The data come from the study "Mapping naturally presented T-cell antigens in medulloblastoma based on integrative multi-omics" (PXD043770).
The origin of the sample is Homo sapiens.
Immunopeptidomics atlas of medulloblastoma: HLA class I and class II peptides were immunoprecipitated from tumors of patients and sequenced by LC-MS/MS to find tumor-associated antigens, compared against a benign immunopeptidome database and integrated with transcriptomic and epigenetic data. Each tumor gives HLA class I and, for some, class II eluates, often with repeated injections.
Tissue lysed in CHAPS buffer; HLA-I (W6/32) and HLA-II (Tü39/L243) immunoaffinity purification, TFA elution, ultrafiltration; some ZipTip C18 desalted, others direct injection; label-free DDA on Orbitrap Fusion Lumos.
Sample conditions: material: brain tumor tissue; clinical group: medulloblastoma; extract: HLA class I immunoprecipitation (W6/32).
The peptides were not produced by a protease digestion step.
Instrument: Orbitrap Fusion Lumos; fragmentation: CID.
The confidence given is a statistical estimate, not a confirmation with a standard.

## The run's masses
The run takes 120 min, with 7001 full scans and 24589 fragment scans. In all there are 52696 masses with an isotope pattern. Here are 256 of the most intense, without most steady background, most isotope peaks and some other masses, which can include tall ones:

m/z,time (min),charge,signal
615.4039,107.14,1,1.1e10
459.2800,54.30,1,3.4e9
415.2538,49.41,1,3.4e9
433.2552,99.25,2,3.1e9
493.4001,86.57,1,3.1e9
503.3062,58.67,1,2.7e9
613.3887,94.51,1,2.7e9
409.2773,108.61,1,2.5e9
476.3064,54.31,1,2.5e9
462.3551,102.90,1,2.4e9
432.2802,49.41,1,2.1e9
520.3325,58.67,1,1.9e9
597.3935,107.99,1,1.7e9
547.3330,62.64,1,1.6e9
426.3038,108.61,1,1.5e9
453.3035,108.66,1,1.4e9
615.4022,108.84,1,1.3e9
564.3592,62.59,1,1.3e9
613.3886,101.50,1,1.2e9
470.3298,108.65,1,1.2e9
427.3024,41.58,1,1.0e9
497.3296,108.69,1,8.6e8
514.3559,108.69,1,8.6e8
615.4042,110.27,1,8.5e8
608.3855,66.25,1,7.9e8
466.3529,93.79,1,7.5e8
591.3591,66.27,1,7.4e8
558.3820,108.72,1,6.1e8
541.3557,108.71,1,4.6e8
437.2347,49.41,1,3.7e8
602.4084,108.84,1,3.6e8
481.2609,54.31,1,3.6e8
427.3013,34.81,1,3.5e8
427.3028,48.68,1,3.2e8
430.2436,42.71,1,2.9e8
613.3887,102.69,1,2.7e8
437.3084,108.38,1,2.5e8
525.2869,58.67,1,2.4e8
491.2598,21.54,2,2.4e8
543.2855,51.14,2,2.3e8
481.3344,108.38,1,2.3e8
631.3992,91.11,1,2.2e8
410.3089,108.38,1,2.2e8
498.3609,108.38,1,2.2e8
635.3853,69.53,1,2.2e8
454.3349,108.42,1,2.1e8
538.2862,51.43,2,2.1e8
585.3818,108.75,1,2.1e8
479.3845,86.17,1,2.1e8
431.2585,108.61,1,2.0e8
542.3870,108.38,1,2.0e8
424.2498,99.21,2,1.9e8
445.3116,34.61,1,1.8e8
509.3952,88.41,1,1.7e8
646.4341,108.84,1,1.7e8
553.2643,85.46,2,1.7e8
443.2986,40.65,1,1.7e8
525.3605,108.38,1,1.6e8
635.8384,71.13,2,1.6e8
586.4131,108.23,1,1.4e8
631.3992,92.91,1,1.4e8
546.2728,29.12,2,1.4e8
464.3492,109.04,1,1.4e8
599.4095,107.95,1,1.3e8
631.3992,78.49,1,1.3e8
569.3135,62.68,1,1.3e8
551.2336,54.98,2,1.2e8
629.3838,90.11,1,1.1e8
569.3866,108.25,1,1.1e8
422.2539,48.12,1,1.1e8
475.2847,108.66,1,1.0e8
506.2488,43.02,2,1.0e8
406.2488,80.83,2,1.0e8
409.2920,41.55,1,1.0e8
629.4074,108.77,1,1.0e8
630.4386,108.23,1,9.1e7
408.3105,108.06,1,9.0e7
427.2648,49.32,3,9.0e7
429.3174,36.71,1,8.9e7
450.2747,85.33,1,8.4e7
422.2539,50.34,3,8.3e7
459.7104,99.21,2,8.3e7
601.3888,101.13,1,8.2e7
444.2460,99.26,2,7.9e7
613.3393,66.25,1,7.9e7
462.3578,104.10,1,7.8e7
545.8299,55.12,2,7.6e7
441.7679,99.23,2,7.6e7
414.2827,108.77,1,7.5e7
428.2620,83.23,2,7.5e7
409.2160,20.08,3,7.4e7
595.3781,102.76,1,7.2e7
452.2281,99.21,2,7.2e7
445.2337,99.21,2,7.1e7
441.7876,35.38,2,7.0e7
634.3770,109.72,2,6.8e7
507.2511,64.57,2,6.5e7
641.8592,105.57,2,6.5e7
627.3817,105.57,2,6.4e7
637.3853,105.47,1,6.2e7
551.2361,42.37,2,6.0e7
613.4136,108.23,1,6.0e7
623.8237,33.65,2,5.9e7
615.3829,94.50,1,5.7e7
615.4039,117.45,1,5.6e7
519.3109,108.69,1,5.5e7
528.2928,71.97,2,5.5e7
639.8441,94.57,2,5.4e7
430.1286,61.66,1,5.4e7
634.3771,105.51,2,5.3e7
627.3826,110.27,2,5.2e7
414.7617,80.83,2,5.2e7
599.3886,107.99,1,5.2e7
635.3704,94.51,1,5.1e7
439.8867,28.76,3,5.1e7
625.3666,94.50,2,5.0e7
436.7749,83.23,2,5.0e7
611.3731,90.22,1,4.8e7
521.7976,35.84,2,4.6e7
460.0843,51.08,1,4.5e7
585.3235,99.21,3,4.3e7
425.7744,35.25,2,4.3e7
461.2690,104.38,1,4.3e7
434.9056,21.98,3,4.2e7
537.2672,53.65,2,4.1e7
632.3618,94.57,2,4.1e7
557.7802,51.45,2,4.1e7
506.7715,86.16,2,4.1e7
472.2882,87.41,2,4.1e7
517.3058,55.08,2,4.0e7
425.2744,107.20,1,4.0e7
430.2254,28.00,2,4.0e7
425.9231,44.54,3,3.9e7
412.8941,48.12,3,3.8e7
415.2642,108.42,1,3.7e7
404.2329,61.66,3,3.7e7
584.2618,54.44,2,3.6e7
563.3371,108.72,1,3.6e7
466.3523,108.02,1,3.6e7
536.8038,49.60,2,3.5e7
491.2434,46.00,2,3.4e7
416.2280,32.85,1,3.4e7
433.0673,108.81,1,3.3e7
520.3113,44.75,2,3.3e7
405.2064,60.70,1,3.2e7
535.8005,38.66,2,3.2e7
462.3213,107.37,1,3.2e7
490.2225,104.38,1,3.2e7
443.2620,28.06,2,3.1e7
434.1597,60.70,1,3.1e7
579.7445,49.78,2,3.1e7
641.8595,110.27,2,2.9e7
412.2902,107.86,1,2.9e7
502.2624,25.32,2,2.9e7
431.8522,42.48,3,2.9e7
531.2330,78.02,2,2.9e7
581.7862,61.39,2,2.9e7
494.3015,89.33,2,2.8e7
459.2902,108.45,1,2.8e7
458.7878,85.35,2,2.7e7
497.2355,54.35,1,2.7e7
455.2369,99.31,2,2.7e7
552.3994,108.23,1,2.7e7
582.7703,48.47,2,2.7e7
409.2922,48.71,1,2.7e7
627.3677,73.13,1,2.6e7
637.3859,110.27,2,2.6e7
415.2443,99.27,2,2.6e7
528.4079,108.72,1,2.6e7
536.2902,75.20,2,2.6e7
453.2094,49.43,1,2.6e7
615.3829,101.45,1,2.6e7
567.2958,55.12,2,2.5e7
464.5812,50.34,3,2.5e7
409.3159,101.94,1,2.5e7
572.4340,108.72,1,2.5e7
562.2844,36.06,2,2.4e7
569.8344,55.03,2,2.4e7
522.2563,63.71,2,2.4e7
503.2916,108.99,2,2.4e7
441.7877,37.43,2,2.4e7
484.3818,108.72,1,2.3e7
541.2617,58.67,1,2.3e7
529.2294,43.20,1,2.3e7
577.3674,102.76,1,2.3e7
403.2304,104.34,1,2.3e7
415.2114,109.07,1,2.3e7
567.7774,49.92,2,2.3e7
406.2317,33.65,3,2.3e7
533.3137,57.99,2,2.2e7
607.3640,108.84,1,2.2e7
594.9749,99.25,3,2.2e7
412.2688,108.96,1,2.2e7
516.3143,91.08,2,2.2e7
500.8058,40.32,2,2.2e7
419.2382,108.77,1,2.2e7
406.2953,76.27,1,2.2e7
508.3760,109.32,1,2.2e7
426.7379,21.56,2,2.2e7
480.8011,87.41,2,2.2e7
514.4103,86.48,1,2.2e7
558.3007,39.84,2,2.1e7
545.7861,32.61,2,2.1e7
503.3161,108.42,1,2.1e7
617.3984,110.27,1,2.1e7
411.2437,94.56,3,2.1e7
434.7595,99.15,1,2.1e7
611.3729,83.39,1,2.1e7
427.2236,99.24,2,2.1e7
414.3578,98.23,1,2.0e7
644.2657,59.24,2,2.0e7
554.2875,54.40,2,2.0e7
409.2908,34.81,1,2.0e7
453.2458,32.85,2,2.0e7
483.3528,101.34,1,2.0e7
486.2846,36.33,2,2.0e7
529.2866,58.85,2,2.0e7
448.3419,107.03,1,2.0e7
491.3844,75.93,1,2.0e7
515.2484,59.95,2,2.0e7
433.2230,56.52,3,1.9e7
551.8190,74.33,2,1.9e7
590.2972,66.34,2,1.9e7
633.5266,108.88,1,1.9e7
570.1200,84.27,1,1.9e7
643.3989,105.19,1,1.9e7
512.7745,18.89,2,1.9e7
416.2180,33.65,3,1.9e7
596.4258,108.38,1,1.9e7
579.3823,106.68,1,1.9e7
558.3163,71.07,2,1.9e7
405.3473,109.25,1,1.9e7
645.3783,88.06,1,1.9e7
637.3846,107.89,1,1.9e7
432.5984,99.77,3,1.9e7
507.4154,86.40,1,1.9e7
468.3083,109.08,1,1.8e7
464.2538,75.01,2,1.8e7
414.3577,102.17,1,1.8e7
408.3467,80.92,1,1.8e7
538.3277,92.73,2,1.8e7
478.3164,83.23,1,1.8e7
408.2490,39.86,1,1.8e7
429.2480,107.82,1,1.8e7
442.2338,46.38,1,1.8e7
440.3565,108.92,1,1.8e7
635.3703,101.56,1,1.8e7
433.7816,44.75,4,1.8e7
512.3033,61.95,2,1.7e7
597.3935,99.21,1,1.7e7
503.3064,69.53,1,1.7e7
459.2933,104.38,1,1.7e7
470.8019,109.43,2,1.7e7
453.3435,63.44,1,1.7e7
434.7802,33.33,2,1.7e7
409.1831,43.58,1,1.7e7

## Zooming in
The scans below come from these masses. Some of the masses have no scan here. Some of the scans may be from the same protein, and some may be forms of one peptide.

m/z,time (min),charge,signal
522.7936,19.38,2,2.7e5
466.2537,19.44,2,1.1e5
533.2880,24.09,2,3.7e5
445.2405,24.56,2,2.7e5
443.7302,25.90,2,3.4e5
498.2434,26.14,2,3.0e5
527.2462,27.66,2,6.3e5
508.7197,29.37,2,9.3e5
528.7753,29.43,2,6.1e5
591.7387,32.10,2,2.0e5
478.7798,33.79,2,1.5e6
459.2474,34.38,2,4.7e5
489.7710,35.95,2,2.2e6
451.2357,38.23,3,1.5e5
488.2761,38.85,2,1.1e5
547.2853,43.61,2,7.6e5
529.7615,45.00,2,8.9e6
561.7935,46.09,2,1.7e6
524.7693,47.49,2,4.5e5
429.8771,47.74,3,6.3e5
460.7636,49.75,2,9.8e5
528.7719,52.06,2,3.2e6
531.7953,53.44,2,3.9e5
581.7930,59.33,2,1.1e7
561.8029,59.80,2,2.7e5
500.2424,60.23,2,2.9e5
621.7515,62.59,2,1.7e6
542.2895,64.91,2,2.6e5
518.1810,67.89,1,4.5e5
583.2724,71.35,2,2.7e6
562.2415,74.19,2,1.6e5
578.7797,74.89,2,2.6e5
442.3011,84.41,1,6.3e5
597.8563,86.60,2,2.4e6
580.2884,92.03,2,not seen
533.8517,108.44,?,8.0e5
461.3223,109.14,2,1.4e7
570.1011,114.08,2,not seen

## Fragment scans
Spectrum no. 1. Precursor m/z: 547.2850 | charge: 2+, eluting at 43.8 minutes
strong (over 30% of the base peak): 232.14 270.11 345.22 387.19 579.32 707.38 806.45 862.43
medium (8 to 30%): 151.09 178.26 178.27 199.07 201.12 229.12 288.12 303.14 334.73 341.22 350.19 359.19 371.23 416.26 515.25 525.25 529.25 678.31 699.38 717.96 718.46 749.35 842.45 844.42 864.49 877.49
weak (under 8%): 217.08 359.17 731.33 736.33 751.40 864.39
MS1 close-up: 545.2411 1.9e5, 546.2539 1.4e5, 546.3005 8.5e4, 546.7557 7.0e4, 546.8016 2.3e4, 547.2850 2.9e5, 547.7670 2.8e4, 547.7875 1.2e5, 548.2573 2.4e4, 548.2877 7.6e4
Assignments: 232.14 is y2 | 345.22 is y3 | 416.26 is y4 | 579.32 is y5 | 707.38 is y6 | 806.45 is y7 | 877.49 is y8 | 217.08 is b2 | 288.12 is b3 | 387.19 is b4 | 515.25 is b5 | 678.31 is b6 | 749.35 is b7 | 862.43 is b8 | 199.07 is b2-18 | 270.11 is b3-18 | 731.33 is b7-18 | 844.42 is b8-18 | 359.19 is a4
Assignment: DTAVQYAIGR - 99%

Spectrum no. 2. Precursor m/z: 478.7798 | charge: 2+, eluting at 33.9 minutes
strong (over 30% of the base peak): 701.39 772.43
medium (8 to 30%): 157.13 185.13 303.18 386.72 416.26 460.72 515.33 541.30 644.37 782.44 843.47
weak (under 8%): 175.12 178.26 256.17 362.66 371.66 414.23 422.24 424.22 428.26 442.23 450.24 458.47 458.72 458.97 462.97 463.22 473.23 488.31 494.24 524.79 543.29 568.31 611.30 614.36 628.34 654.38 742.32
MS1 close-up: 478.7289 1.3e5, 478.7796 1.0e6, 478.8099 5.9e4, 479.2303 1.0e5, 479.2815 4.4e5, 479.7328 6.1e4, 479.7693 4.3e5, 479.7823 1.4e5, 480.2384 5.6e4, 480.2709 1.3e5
Assignments: 175.12 is y1 | 303.18 is y2 | 416.26 is y3 | 515.33 is y4 | 644.37 is y5 | 701.39 is y6 | 772.43 is y7 | 386.72 is y7^2 | 843.47 is y8 | 422.24 is y8^2 | 185.13 is b2 | 256.17 is b3 | 442.23 is b5 | 541.30 is b6 | 654.38 is b7 | 782.44 is b8 | 424.22 is b5-18 | 157.13 is a2
Assignment: IAAGEVIQR - 99%

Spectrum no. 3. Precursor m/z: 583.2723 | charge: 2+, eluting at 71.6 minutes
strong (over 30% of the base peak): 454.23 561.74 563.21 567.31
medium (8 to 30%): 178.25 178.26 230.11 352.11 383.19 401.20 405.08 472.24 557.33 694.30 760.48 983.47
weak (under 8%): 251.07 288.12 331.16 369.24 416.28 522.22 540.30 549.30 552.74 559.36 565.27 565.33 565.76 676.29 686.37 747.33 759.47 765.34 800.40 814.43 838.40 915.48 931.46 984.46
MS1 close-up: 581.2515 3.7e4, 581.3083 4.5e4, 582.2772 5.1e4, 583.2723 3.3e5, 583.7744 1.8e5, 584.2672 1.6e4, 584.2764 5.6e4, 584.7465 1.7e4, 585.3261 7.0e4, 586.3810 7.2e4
Assignments: 694.30 is y6 | 765.34 is y7 | 288.12 is b3 | 401.20 is b4 | 472.24 is b5 | 984.46 is b10 | 676.29 is y6-18 | 747.33 is y7-18 | 931.46 is y9-18 | 383.19 is b4-18 | 454.23 is b5-18
Assignment: SEALAQPATDY - 90%

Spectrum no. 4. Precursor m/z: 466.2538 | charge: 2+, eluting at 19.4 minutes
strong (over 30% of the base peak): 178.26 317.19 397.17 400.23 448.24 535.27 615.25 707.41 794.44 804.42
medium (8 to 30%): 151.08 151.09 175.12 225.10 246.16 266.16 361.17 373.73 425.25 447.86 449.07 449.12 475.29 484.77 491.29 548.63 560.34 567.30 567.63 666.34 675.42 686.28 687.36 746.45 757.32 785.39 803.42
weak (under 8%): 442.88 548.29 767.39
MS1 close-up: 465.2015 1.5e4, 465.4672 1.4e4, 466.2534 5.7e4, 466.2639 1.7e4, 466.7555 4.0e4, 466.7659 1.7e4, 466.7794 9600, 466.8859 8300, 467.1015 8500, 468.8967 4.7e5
Assignments: 560.34 is y6 | 707.41 is y7 | 794.44 is y8 | 225.10 is b2 | 785.39 is b8 | 666.34 is b7-18 | 767.39 is b8-18
Assignment: HSFVAAATK - 99%

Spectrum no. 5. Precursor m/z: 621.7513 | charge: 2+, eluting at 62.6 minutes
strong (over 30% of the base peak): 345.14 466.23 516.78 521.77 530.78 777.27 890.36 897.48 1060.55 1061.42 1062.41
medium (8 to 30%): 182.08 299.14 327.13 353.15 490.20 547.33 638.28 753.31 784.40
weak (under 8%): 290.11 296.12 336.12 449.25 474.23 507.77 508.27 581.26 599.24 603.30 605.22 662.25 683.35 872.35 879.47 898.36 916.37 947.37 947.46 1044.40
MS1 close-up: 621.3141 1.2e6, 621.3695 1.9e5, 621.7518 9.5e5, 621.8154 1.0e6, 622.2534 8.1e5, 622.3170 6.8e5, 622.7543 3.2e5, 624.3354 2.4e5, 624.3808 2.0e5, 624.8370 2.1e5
Assignments: 182.08 is y1 | 296.12 is y2 | 353.15 is y3 | 466.23 is y4 | 581.26 is y5 | 638.28 is y6 | 753.31 is y7 | 916.37 is y8 | 327.13 is b2 | 490.20 is b3 | 605.22 is b4 | 662.25 is b5 | 777.27 is b6 | 890.36 is b7 | 947.37 is b8 | 1061.42 is b9 | 336.12 is y3-17 | 898.36 is y8-18 | 1062.41 is y9-17 | 872.35 is b7-18 | 1044.40 is b9-17 | 299.14 is a2
Assignment: YYYDGDIGNY - 99%

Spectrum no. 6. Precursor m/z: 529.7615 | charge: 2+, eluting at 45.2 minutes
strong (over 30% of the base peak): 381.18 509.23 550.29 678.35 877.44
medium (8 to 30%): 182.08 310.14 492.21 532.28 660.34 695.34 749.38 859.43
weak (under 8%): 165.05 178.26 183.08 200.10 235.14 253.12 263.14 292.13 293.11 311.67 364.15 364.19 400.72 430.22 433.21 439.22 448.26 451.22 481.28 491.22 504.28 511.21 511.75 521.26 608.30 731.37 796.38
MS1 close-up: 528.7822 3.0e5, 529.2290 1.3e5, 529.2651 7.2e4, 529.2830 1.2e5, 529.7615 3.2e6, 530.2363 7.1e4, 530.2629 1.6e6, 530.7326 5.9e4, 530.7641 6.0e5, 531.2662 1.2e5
Assignments: 182.08 is y1 | 310.14 is y2 | 381.18 is y3 | 509.23 is y4 | 608.30 is y5 | 695.34 is y6 | 796.38 is y7 | 263.14 is b2 | 364.19 is b3 | 451.22 is b4 | 550.29 is b5 | 678.35 is b6 | 749.38 is b7 | 877.44 is b8 | 292.13 is y2-18 | 293.11 is y2-17 | 364.15 is y3-17 | 491.22 is y4-18 | 492.21 is y4-17 | 433.21 is b4-18 | 532.28 is b5-18 | 660.34 is b6-18 | 731.37 is b7-18 | 859.43 is b8-18 | 235.14 is a2 | 200.10 is internal-QA
Assignment: VYTSVQAQY - 99%

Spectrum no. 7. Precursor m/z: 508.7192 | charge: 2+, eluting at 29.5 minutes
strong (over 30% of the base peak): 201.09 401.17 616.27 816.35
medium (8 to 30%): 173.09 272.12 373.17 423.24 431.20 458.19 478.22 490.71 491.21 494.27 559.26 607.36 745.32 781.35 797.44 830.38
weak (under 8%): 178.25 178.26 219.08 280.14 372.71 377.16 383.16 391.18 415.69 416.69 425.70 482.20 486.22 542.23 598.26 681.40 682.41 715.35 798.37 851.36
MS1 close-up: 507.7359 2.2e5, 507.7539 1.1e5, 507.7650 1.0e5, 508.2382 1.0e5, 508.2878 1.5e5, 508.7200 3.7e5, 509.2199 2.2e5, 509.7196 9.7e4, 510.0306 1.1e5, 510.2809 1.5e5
Assignments: 616.27 is y5 | 745.32 is y6 | 816.35 is y7 | 201.09 is b2 | 272.12 is b3 | 401.17 is b4 | 851.36 is b8 | 598.26 is y5-18 | 383.16 is b4-18 | 173.09 is a2 | 373.17 is a4
Assignment: AEAEPEHSF - 99%
Likely co-fragmented peptide: GEDGVQHQF, charge 2, m/z 508.73; its peaks: 431.20 is y3 | 458.19 is b5 | 559.26 is y4 | 715.35 is y6 | 830.38 is y7

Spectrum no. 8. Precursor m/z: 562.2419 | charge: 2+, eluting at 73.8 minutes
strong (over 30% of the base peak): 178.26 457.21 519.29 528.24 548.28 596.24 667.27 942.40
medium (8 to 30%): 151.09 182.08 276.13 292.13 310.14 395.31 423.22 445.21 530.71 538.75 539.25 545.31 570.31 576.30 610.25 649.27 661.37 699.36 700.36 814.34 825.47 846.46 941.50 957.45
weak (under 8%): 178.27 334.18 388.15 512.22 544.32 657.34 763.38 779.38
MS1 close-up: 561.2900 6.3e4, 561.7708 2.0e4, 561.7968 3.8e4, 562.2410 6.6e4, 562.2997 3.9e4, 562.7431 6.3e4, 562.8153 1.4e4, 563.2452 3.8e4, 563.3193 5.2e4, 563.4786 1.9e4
Assignments: 182.08 is y1 | 310.14 is y2 | 457.21 is y3 | 528.24 is y4 | 596.24 is b5 | 667.27 is b6 | 814.34 is b7 | 942.40 is b8 | 292.13 is y2-18 | 649.27 is b6-18 | 276.13 is internal-FQ
Assignment: GLM(ox)DYAFQY - 99%

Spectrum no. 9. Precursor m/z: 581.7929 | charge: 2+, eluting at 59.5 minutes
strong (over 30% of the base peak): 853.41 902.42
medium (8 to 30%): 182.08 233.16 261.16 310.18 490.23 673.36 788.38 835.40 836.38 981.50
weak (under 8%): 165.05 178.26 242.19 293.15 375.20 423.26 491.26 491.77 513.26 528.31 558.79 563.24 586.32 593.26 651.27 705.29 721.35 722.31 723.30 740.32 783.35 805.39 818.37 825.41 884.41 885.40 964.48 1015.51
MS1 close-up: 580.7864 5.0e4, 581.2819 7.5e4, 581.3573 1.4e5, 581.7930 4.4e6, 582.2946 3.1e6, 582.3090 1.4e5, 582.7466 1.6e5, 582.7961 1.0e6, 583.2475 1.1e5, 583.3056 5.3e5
Assignments: 182.08 is y1 | 310.18 is y2 | 423.26 is y3 | 586.32 is y4 | 673.36 is y5 | 788.38 is y6 | 902.42 is y7 | 1015.51 is y8 | 261.16 is b2 | 375.20 is b3 | 490.23 is b4 | 740.32 is b6 | 853.41 is b7 | 981.50 is b8 | 491.26 is b8^2 | 293.15 is y2-17 | 884.41 is y7-18 | 885.40 is y7-17 | 722.31 is b6-18 | 723.30 is b6-17 | 835.40 is b7-18 | 836.38 is b7-17 | 964.48 is b8-17 | 233.16 is a2 | 825.41 is a7 | 242.19 is internal-LK
Assignment: FLNDSYLKY - 99%

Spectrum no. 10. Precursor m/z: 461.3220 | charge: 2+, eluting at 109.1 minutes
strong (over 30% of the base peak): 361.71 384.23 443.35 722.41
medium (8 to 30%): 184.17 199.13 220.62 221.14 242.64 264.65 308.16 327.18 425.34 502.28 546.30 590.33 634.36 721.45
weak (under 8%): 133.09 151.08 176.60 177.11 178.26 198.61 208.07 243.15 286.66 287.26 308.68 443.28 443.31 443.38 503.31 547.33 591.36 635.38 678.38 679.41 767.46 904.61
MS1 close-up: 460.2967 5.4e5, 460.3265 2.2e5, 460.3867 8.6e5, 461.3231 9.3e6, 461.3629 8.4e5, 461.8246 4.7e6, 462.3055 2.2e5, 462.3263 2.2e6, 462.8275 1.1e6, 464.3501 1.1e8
Assignments: nothing assigned
Assignment: none found

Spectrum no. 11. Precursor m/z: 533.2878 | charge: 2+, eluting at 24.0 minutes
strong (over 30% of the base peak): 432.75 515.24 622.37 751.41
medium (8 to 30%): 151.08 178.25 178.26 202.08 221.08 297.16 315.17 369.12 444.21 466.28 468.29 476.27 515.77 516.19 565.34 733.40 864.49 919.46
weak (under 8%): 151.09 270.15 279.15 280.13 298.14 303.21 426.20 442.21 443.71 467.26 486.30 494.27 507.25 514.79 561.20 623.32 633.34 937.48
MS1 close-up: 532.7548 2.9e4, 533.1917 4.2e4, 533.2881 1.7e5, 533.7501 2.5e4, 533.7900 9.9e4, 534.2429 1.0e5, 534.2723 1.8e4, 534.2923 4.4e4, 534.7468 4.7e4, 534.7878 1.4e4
Assignments: 303.21 is y2 | 466.28 is y3 | 565.34 is y4 | 622.37 is y5 | 751.41 is y6 | 864.49 is y7 | 432.75 is y7^2 | 476.27 is y8^2 | 202.08 is b2 | 315.17 is b3 | 444.21 is b4 | 919.46 is b8 | 733.40 is y6-18 | 467.26 is y8-18^2 | 297.16 is b3-18 | 298.14 is b3-17 | 426.20 is b4-18
Assignment: NSIEGVYRK - 99%

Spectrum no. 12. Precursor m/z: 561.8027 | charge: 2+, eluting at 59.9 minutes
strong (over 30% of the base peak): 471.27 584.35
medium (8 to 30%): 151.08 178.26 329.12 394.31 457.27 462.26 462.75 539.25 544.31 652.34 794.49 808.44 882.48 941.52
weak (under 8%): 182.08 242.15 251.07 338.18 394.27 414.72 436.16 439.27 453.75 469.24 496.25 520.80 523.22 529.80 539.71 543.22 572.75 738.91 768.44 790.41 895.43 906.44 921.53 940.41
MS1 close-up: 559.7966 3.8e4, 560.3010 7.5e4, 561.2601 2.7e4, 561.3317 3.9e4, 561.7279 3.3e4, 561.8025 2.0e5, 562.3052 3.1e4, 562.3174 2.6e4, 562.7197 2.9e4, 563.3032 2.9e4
Assignments: 182.08 is y1 | 329.12 is y2 | 539.25 is y4 | 652.34 is y5 | 808.44 is y6 | 921.53 is y7 | 471.27 is b4 | 584.35 is b5 | 794.49 is b7 | 941.52 is b8 | 462.26 is b8-18^2 | 462.75 is b8-17^2 | 529.80 is precursor-64^2
Assignment: SNLRLPLM(ox)Y - 99%

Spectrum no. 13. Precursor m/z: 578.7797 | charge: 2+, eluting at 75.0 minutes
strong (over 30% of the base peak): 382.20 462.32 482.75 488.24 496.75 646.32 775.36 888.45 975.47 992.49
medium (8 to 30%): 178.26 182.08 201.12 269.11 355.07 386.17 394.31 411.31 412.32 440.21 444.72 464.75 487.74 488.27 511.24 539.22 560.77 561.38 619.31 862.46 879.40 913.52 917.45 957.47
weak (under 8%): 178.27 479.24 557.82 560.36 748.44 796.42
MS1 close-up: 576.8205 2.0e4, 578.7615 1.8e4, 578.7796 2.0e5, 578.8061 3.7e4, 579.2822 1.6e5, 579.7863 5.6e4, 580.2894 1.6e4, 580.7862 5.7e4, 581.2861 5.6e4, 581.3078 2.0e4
Assignments: 182.08 is y1 | 269.11 is y2 | 382.20 is y3 | 511.24 is y4 | 386.17 is b3 | 646.32 is b5 | 775.36 is b6 | 888.45 is b7 | 975.47 is b8 | 957.47 is b8-18
Assignment: QEQFLELSY - 99%

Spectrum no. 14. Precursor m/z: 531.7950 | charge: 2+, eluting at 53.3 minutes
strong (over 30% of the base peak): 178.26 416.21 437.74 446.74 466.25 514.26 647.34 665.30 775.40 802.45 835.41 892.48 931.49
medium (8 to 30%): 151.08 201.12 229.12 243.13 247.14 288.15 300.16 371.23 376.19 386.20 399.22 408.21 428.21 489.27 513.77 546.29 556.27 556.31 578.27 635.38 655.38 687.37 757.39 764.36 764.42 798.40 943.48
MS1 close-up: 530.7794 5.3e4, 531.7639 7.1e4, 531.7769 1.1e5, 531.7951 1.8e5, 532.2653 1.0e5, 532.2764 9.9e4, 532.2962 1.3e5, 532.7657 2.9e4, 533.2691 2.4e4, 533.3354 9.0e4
Assignments: 408.21 is y3 | 635.38 is y5 | 764.42 is y6 | 892.48 is y7 | 446.74 is y7^2 | 428.21 is b4 | 556.31 is b5 | 655.38 is b6 | 802.45 is b7 | 931.49 is b8 | 466.25 is b8^2 | 243.13 is y2-18 | 489.27 is y4-18 | 437.74 is y7-18^2 | 386.20 is internal-QEK
Assignment: AVQEKVFEL - 99%
Likely co-fragmented peptide: FVELGTQPAT, charge 2, m/z 531.78; its peaks: 247.14 is b2 | 288.15 is y3 | 376.19 is b3 | 416.21 is y4 | 546.29 is b5 | 647.34 is b6 | 687.37 is y7 | 775.40 is b7 | 943.48 is b9

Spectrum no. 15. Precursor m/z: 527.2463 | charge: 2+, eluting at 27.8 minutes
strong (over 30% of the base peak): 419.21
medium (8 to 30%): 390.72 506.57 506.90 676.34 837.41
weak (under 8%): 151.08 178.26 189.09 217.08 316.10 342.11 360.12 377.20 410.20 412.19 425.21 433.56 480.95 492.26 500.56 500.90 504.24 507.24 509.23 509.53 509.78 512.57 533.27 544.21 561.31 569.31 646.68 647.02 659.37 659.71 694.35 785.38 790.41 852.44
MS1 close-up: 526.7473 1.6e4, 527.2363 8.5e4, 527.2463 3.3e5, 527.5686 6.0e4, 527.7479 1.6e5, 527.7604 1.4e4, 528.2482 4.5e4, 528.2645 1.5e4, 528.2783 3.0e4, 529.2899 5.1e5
Assignments: 425.21 is y3 | 837.41 is y7 | 419.21 is y7^2 | 217.08 is b2 | 785.38 is b7 | 410.20 is y7-18^2 | 189.09 is a2 | 569.31 is internal-PSEVR
Assignment: SEPSEVRSY - 90%

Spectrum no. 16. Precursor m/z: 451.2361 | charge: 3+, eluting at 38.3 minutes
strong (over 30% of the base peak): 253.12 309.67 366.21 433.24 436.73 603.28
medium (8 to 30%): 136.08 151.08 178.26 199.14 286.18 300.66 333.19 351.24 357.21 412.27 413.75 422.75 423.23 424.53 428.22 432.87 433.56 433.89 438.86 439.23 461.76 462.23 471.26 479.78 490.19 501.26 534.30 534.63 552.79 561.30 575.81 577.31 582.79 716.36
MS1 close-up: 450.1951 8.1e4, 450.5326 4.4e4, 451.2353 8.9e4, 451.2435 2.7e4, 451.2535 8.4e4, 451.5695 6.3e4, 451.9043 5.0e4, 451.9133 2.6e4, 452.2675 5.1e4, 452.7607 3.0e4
Assignments: 333.19 is y3 | 462.23 is y4 | 309.67 is y5^2 | 366.21 is y6^2 | 422.75 is y7^2 | 479.78 is y8^2 | 561.30 is y9^2 | 300.66 is y5-18^2 | 357.21 is y6-18^2 | 413.75 is y7-18^2 | 471.26 is y8-17^2 | 552.79 is y9-17^2 | 490.19 is b4-18 | 603.28 is b5-18 | 716.36 is b6-18 | 436.73 is b7-18^2 | 501.26 is b8-18^2 | 136.08 is Y immonium
Assignment: ETYNLLREGTR - 99%

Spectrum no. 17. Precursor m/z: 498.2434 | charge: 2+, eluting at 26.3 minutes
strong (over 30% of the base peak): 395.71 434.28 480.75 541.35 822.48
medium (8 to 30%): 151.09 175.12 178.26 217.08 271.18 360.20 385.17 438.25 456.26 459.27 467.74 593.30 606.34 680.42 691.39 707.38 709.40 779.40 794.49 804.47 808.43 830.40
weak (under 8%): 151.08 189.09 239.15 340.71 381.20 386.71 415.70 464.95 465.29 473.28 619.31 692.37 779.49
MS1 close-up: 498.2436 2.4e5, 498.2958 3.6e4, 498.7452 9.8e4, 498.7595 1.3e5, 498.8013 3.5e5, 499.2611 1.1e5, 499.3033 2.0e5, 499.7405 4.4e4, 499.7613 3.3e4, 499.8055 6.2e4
Assignments: 593.30 is y5 | 692.37 is y6 | 779.40 is y7 | 217.08 is b2 | 830.40 is b8 | 415.70 is b8^2 | 381.20 is y7-18^2 | 385.17 is b4-18 | 189.09 is a2
Assignment: SESVGKNQF - 90%
Likely co-fragmented peptide: EAVRPGVLR, charge 2, m/z 498.80; its peaks: 175.12 is y1 | 456.26 is b4 | 541.35 is y5 | 709.40 is b7 | 822.48 is b8

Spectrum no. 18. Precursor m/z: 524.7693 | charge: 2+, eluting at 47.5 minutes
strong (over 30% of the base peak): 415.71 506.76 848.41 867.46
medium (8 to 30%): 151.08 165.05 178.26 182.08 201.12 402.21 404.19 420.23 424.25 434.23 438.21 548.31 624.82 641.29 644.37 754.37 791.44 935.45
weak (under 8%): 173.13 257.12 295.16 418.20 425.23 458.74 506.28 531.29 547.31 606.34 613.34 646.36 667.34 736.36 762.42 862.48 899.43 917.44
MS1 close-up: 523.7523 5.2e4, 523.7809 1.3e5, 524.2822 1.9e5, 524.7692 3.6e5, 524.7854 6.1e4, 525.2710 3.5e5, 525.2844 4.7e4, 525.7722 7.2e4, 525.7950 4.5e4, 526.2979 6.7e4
Assignments: 182.08 is y1 | 295.16 is y2 | 646.36 is y5 | 848.41 is y7 | 935.45 is y8 | 201.12 is b2 | 641.29 is b6 | 754.37 is b7 | 867.46 is b8 | 434.23 is b8^2 | 415.71 is y7-18^2 | 917.44 is y8-18 | 736.36 is b7-18 | 425.23 is b8-18^2 | 173.13 is a2
Assignment: ISSDTHLLY - 99%

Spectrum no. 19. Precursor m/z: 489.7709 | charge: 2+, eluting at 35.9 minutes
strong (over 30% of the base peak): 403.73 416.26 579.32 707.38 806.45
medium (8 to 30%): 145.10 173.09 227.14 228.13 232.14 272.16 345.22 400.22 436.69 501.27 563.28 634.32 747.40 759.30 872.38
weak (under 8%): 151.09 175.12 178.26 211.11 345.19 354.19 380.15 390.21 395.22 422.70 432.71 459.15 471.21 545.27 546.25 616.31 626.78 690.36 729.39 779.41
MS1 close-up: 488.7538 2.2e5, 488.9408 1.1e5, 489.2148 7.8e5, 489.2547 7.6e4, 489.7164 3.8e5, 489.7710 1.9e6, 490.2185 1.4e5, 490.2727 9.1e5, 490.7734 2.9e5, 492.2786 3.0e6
Compared with scan 1, this peptide measures about 115.03 Da lighter. The peaks in common include scan 1's y2, y3, y4, y5, y6 and y7. Shifted by that mass: scan 1's b3 to 173.09 (b2 here), b4 to 272.16 (b3 here), b5 to 400.22 (b4 here), b6 to 563.28 (b5 here), b7 to 634.32 (b6 here).
Assignments: 175.12 is y1 | 232.14 is y2 | 345.22 is y3 | 416.26 is y4 | 579.32 is y5 | 707.38 is y6 | 354.19 is y6^2 | 806.45 is y7 | 403.73 is y7^2 | 173.09 is b2 | 272.16 is b3 | 400.22 is b4 | 563.28 is b5 | 634.32 is b6 | 747.40 is b7 | 690.36 is y6-17 | 395.22 is y7-17^2 | 545.27 is b5-18 | 546.25 is b5-17 | 616.31 is b6-18 | 729.39 is b7-18 | 145.10 is a2 | 228.13 is internal-VQ
Assignment: TAVQYAIGR - 99%

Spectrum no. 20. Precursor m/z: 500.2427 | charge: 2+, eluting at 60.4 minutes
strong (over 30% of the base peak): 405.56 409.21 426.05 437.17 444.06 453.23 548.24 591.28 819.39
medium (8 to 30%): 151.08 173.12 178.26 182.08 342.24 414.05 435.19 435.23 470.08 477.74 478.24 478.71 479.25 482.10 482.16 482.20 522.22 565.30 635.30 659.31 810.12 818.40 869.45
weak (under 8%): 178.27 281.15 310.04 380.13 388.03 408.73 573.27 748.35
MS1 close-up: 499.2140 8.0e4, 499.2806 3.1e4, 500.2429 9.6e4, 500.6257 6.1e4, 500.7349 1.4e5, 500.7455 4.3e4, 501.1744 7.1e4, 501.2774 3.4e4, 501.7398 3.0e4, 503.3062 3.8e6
Assignments: 182.08 is y1 | 281.15 is y2 | 409.21 is y4 | 565.30 is y6 | 435.19 is b4 | 591.28 is b6 | 818.40 is b9 | 573.27 is b6-18
Assignment: SFAEGVGAVY - 90%
Likely co-fragmented peptide: VSM(ox)DVSLAY, charge 2, m/z 500.74; its peaks: 453.23 is y4 | 548.24 is b5 | 748.35 is b7 | 819.39 is b8

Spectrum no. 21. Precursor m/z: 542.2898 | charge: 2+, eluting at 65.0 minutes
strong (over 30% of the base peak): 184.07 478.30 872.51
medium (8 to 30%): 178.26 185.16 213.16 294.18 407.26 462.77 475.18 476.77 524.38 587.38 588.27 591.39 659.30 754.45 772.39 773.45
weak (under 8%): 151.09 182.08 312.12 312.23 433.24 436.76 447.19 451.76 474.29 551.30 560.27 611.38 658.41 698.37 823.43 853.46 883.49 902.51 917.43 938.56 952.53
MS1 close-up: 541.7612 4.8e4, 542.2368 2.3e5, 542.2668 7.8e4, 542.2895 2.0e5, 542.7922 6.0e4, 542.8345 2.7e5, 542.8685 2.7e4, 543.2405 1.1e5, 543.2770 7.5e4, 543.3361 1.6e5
Assignments: 294.18 is y2 | 407.26 is y3 | 478.30 is y4 | 591.39 is y5 | 754.45 is y6 | 883.49 is y7 | 433.24 is y7-18^2 | 312.12 is b3-18 | 475.18 is b4-18 | 588.27 is b5-18 | 659.30 is b6-18 | 772.39 is b7-18
Assignment: EAEYLAIFK - 99%
Likely co-fragmented peptide: IVVDAIDVLK, charge 2, m/z 542.83; its peaks: 213.16 is b2 | 312.23 is b3 | 474.29 is y4 | 587.38 is y5 | 611.38 is b6 | 658.41 is y6 | 872.51 is y8 | 938.56 is b9

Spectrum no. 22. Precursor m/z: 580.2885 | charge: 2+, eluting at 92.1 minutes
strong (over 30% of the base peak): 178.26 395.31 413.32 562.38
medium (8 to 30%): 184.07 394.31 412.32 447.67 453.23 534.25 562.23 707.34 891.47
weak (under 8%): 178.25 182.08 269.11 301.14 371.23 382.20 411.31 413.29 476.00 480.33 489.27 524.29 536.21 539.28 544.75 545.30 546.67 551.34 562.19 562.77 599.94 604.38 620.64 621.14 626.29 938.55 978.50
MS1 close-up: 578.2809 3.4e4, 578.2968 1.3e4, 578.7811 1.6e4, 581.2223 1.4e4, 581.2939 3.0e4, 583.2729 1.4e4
Assignments: 182.08 is y1 | 269.11 is y2 | 382.20 is y3 | 453.23 is y4 | 489.27 is b4 | 707.34 is b6 | 891.47 is b8 | 978.50 is b9
Assignment: LFDISMAISY - 90%

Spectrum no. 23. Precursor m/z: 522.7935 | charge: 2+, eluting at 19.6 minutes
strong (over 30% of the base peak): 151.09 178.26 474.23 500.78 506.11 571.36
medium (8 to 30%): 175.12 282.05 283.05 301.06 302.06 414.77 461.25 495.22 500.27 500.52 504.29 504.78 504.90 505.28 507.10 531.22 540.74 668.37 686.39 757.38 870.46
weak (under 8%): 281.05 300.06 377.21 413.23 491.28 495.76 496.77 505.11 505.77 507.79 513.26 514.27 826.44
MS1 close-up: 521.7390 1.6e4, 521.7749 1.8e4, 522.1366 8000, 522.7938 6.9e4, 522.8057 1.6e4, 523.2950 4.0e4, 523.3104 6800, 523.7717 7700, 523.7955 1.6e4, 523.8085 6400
Assignments: 175.12 is y1 | 571.36 is y5 | 686.39 is y6 | 474.23 is b4 | 757.38 is b7 | 870.46 is b8 | 668.37 is y6-18 | 413.23 is y7-17^2
Assignment: TTRDSPVLR - 98%

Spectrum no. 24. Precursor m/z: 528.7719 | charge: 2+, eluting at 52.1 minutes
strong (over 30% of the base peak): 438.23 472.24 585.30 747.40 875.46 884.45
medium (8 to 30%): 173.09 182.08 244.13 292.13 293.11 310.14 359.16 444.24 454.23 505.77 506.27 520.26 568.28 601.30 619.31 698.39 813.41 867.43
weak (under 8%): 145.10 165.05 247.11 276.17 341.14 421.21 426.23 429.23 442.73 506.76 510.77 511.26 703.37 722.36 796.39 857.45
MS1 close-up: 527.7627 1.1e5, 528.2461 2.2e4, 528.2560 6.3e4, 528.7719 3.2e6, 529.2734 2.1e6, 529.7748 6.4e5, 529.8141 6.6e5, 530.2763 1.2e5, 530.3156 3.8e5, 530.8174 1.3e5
Assignments: 182.08 is y1 | 310.14 is y2 | 438.23 is y3 | 585.30 is y4 | 698.39 is y5 | 813.41 is y6 | 884.45 is y7 | 442.73 is y7^2 | 173.09 is b2 | 244.13 is b3 | 359.16 is b4 | 472.24 is b5 | 619.31 is b6 | 747.40 is b7 | 875.46 is b8 | 292.13 is y2-18 | 293.11 is y2-17 | 421.21 is y3-17 | 568.28 is y4-17 | 796.39 is y6-17 | 867.43 is y7-17 | 341.14 is b4-18 | 454.23 is b5-18 | 601.30 is b6-18 | 857.45 is b8-18 | 429.23 is b8-18^2 | 145.10 is a2 | 444.24 is a5 | 520.26 is precursor-17^2 | 276.17 is internal-FK
Assignment: TAADIFKQY - 99%

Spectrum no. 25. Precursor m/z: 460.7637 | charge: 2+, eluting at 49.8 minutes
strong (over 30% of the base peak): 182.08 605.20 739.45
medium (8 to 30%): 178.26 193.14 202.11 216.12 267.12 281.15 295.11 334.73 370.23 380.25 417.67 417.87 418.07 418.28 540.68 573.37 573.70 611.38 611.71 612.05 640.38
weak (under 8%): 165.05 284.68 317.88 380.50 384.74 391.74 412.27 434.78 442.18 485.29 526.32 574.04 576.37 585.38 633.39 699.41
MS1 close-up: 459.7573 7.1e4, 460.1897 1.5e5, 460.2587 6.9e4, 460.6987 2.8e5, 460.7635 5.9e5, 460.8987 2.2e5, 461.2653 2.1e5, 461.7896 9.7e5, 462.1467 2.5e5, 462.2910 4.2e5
Assignments: nothing assigned
Assignment: no confident match

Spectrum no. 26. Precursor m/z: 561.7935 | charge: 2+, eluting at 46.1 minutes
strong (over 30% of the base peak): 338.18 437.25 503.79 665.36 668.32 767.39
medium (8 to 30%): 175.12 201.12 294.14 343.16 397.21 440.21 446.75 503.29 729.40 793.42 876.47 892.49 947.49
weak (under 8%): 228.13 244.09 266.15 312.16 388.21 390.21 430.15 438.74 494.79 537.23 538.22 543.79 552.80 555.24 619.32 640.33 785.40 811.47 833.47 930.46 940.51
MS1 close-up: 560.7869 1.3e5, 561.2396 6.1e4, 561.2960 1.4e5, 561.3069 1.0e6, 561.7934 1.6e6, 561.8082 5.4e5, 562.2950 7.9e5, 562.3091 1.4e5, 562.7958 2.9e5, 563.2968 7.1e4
Assignments: 175.12 is y1 | 338.18 is y2 | 437.25 is y3 | 665.36 is y5 | 793.42 is y6 | 397.21 is y6^2 | 892.49 is y7 | 446.75 is y7^2 | 785.40 is b7 | 388.21 is y6-18^2 | 312.16 is b3-18 | 440.21 is b4-18 | 555.24 is b5-18 | 668.32 is b6-18 | 767.39 is b7-18 | 930.46 is b8-18 | 201.12 is internal-TV | 228.13 is internal-VQ | 244.09 is internal-QD | 343.16 is internal-VQD
Assignment: ETVQDIVYR - 99%

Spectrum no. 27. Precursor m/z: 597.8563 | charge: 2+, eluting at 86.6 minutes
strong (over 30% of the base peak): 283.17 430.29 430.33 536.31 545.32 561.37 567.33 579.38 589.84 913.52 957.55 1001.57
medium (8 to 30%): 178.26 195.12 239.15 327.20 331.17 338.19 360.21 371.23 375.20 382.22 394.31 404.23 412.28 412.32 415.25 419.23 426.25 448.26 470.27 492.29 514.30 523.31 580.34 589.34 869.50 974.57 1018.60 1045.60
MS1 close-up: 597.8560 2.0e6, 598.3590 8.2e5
Assignments: nothing assigned
Assignment: unknown

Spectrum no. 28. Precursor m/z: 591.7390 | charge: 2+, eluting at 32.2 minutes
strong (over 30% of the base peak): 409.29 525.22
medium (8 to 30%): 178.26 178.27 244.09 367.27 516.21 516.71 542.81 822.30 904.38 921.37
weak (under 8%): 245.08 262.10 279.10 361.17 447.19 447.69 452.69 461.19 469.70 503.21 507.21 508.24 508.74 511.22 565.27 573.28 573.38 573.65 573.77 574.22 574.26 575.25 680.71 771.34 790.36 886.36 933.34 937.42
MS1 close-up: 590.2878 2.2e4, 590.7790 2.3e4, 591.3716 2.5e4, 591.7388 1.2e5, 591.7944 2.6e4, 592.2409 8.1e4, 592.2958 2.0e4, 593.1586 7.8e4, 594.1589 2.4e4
Assignments: 262.10 is y2 | 361.17 is y3 | 904.38 is y8 | 452.69 is y8^2 | 279.10 is b2 | 822.30 is b7 | 921.37 is b8 | 461.19 is b8^2 | 525.22 is b9^2 | 244.09 is y2-18 | 245.08 is y2-17 | 886.36 is y8-18 | 516.21 is b9-18^2 | 516.71 is b9-17^2
Assignment: YDYGHGEVQD - 90%

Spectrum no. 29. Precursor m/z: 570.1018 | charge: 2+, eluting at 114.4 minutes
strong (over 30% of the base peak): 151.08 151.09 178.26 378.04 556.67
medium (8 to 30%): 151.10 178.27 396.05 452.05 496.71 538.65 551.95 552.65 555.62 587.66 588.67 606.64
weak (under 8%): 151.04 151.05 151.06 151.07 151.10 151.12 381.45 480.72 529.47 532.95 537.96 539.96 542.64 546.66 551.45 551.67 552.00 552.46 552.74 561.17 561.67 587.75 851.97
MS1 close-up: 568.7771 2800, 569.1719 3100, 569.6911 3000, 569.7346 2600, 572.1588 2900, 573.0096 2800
Assignments: nothing assigned
Assignment: not identified

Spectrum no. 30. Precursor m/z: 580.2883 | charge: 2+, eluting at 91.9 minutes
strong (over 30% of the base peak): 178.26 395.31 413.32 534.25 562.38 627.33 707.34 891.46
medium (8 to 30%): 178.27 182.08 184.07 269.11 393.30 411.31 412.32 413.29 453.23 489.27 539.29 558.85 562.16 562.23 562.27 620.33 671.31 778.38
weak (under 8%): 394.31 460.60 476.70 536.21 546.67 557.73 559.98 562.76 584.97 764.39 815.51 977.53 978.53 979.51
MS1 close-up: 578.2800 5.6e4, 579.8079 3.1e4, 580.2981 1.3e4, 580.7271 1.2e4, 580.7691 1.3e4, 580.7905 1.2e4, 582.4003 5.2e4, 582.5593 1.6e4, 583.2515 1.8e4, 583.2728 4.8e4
Same precursor as scan 22 and at about the same time. Recurring here: that scan's b4, b6, b8, y1, y2 and y4.
Assignments: 182.08 is y1 | 269.11 is y2 | 453.23 is y4 | 671.31 is y6 | 489.27 is b4 | 707.34 is b6 | 778.38 is b7 | 891.46 is b8
Assignment: LFDISMAISY - 99%

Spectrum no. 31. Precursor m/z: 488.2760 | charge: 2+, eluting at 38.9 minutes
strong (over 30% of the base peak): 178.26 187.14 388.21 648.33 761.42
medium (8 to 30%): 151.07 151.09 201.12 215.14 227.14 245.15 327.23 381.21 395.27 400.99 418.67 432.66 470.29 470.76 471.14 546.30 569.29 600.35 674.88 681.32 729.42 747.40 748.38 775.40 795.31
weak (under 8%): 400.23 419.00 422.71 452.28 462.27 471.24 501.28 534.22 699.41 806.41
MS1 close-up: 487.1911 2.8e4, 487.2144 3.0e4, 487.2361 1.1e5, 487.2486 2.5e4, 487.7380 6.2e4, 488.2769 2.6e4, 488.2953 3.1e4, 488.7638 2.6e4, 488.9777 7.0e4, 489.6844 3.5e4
Assignments: 462.27 is y4 | 648.33 is y6 | 761.42 is y7 | 381.21 is y7^2 | 215.14 is b2 | 187.14 is a2
Assignment: TIIGESISR - 90%

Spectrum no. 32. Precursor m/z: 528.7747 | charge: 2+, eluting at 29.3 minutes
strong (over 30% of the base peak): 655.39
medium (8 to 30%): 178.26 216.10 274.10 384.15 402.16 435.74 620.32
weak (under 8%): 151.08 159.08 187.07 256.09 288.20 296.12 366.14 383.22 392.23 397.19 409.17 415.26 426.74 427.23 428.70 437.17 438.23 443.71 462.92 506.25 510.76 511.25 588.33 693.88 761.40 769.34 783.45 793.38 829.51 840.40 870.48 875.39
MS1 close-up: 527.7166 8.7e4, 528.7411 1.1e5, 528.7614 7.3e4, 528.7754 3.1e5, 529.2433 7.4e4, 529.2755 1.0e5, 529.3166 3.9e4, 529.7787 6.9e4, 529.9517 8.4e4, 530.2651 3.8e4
Assignments: 288.20 is y2 | 655.39 is y6 | 783.45 is y7 | 392.23 is y7^2 | 870.48 is y8 | 435.74 is y8^2 | 187.07 is b2 | 274.10 is b3 | 402.16 is b4 | 769.34 is b8 | 426.74 is y8-18^2 | 427.23 is y8-17^2 | 256.09 is b3-18 | 384.15 is b4-18 | 159.08 is a2 | 216.10 is internal-SQ
Assignment: DASQPNGVLR - 90%

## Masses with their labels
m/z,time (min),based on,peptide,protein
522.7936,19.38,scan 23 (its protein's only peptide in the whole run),TTRDSPVLR,MTCL2 (rests on one peptide)
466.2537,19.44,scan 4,HSFVAAATK,PLEC
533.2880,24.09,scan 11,NSIEGVYRK,ANAPC5
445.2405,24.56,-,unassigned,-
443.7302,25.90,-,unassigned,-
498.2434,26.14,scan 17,SESVGKNQF,ASH1L
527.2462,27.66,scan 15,SEPSEVRSY,PLEC
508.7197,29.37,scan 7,AEAEPEHSF,PLEC
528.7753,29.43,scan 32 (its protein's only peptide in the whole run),DASQPNGVLR,PROB1 (rests on one peptide)
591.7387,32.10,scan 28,YDYGHGEVQD,KHDRBS1
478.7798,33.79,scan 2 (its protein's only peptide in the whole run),IAAGEVIQR,MLH1 (rests on one peptide)
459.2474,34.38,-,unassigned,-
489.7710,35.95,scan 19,TAVQYAIGR,CSTF1
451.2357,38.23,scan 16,ETYNLLREGTR,PLEC
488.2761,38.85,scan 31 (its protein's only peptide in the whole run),TIIGESISR,RARS1 (rests on one peptide)
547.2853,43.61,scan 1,DTAVQYAIGR,CSTF1
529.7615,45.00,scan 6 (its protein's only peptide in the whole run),VYTSVQAQY,Uncharacterized protein FLJ45252 (Q6ZSR9) (rests on one peptide)
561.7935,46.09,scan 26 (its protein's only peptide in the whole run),ETVQDIVYR,MED30 (rests on one peptide)
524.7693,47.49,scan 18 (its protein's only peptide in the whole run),ISSDTHLLY,CALCRL (rests on one peptide)
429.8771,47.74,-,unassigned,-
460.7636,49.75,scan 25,unassigned,-
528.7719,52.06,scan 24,TAADIFKQY,STAG2
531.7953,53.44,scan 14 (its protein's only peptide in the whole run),AVQEKVFEL,PSME1 (rests on one peptide)
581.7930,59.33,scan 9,FLNDSYLKY,STAG2 (or a close relative)
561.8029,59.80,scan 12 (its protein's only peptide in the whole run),SNLRLPLM(ox)Y,SEZ6L (rests on one peptide)
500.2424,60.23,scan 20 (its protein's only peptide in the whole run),SFAEGVGAVY,PHLPP2 (rests on one peptide)
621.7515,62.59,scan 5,YYYDGDIGNY,HDAC2
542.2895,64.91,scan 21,EAEYLAIFK,SNX6 (or a close relative)
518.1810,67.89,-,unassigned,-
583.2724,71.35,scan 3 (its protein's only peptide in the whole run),SEALAQPATDY,MYRF (rests on one peptide)
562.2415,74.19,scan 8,GLM(ox)DYAFQY,CTSL
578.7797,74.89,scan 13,QEQFLELSY,KHDRBS1
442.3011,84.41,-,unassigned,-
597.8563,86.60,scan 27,unassigned,-
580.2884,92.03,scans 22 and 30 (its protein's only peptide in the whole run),LFDISMAISY,PI4KB (rests on one peptide)
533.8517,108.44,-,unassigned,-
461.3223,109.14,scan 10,"probably a PEG-type polymer or detergent, in a series with steps of C2H4O",-
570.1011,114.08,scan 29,unassigned,-

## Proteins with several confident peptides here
- Scans 1 and 19: 2 peptides of Cleavage stimulation factor subunit 1 (CSTF1, Q05048). These scans cover residues 62-71 of its 431 residues.
- Scans 4, 7, 15 and 16: 4 peptides of Plectin (PLEC, Q15149). These scans cover residues 756-764, 2775-2783, 3798-3808 and 3975-3983 of its 4684 residues.
- Scans 9 and 24: 2 peptides of Cohesin subunit SA-2 (STAG2, Q8N3U4). These scans cover residues 323-331 and 881-889 of its 1231 residues. 1 of the peptides could also come from a close relative.
- Scans 13 and 28: 2 peptides of KH domain-containing, RNA-binding, signal transduction-associated protein 1 (KHDRBS1, Q07666). These scans cover residues 265-273 and 397-406 of its 443 residues.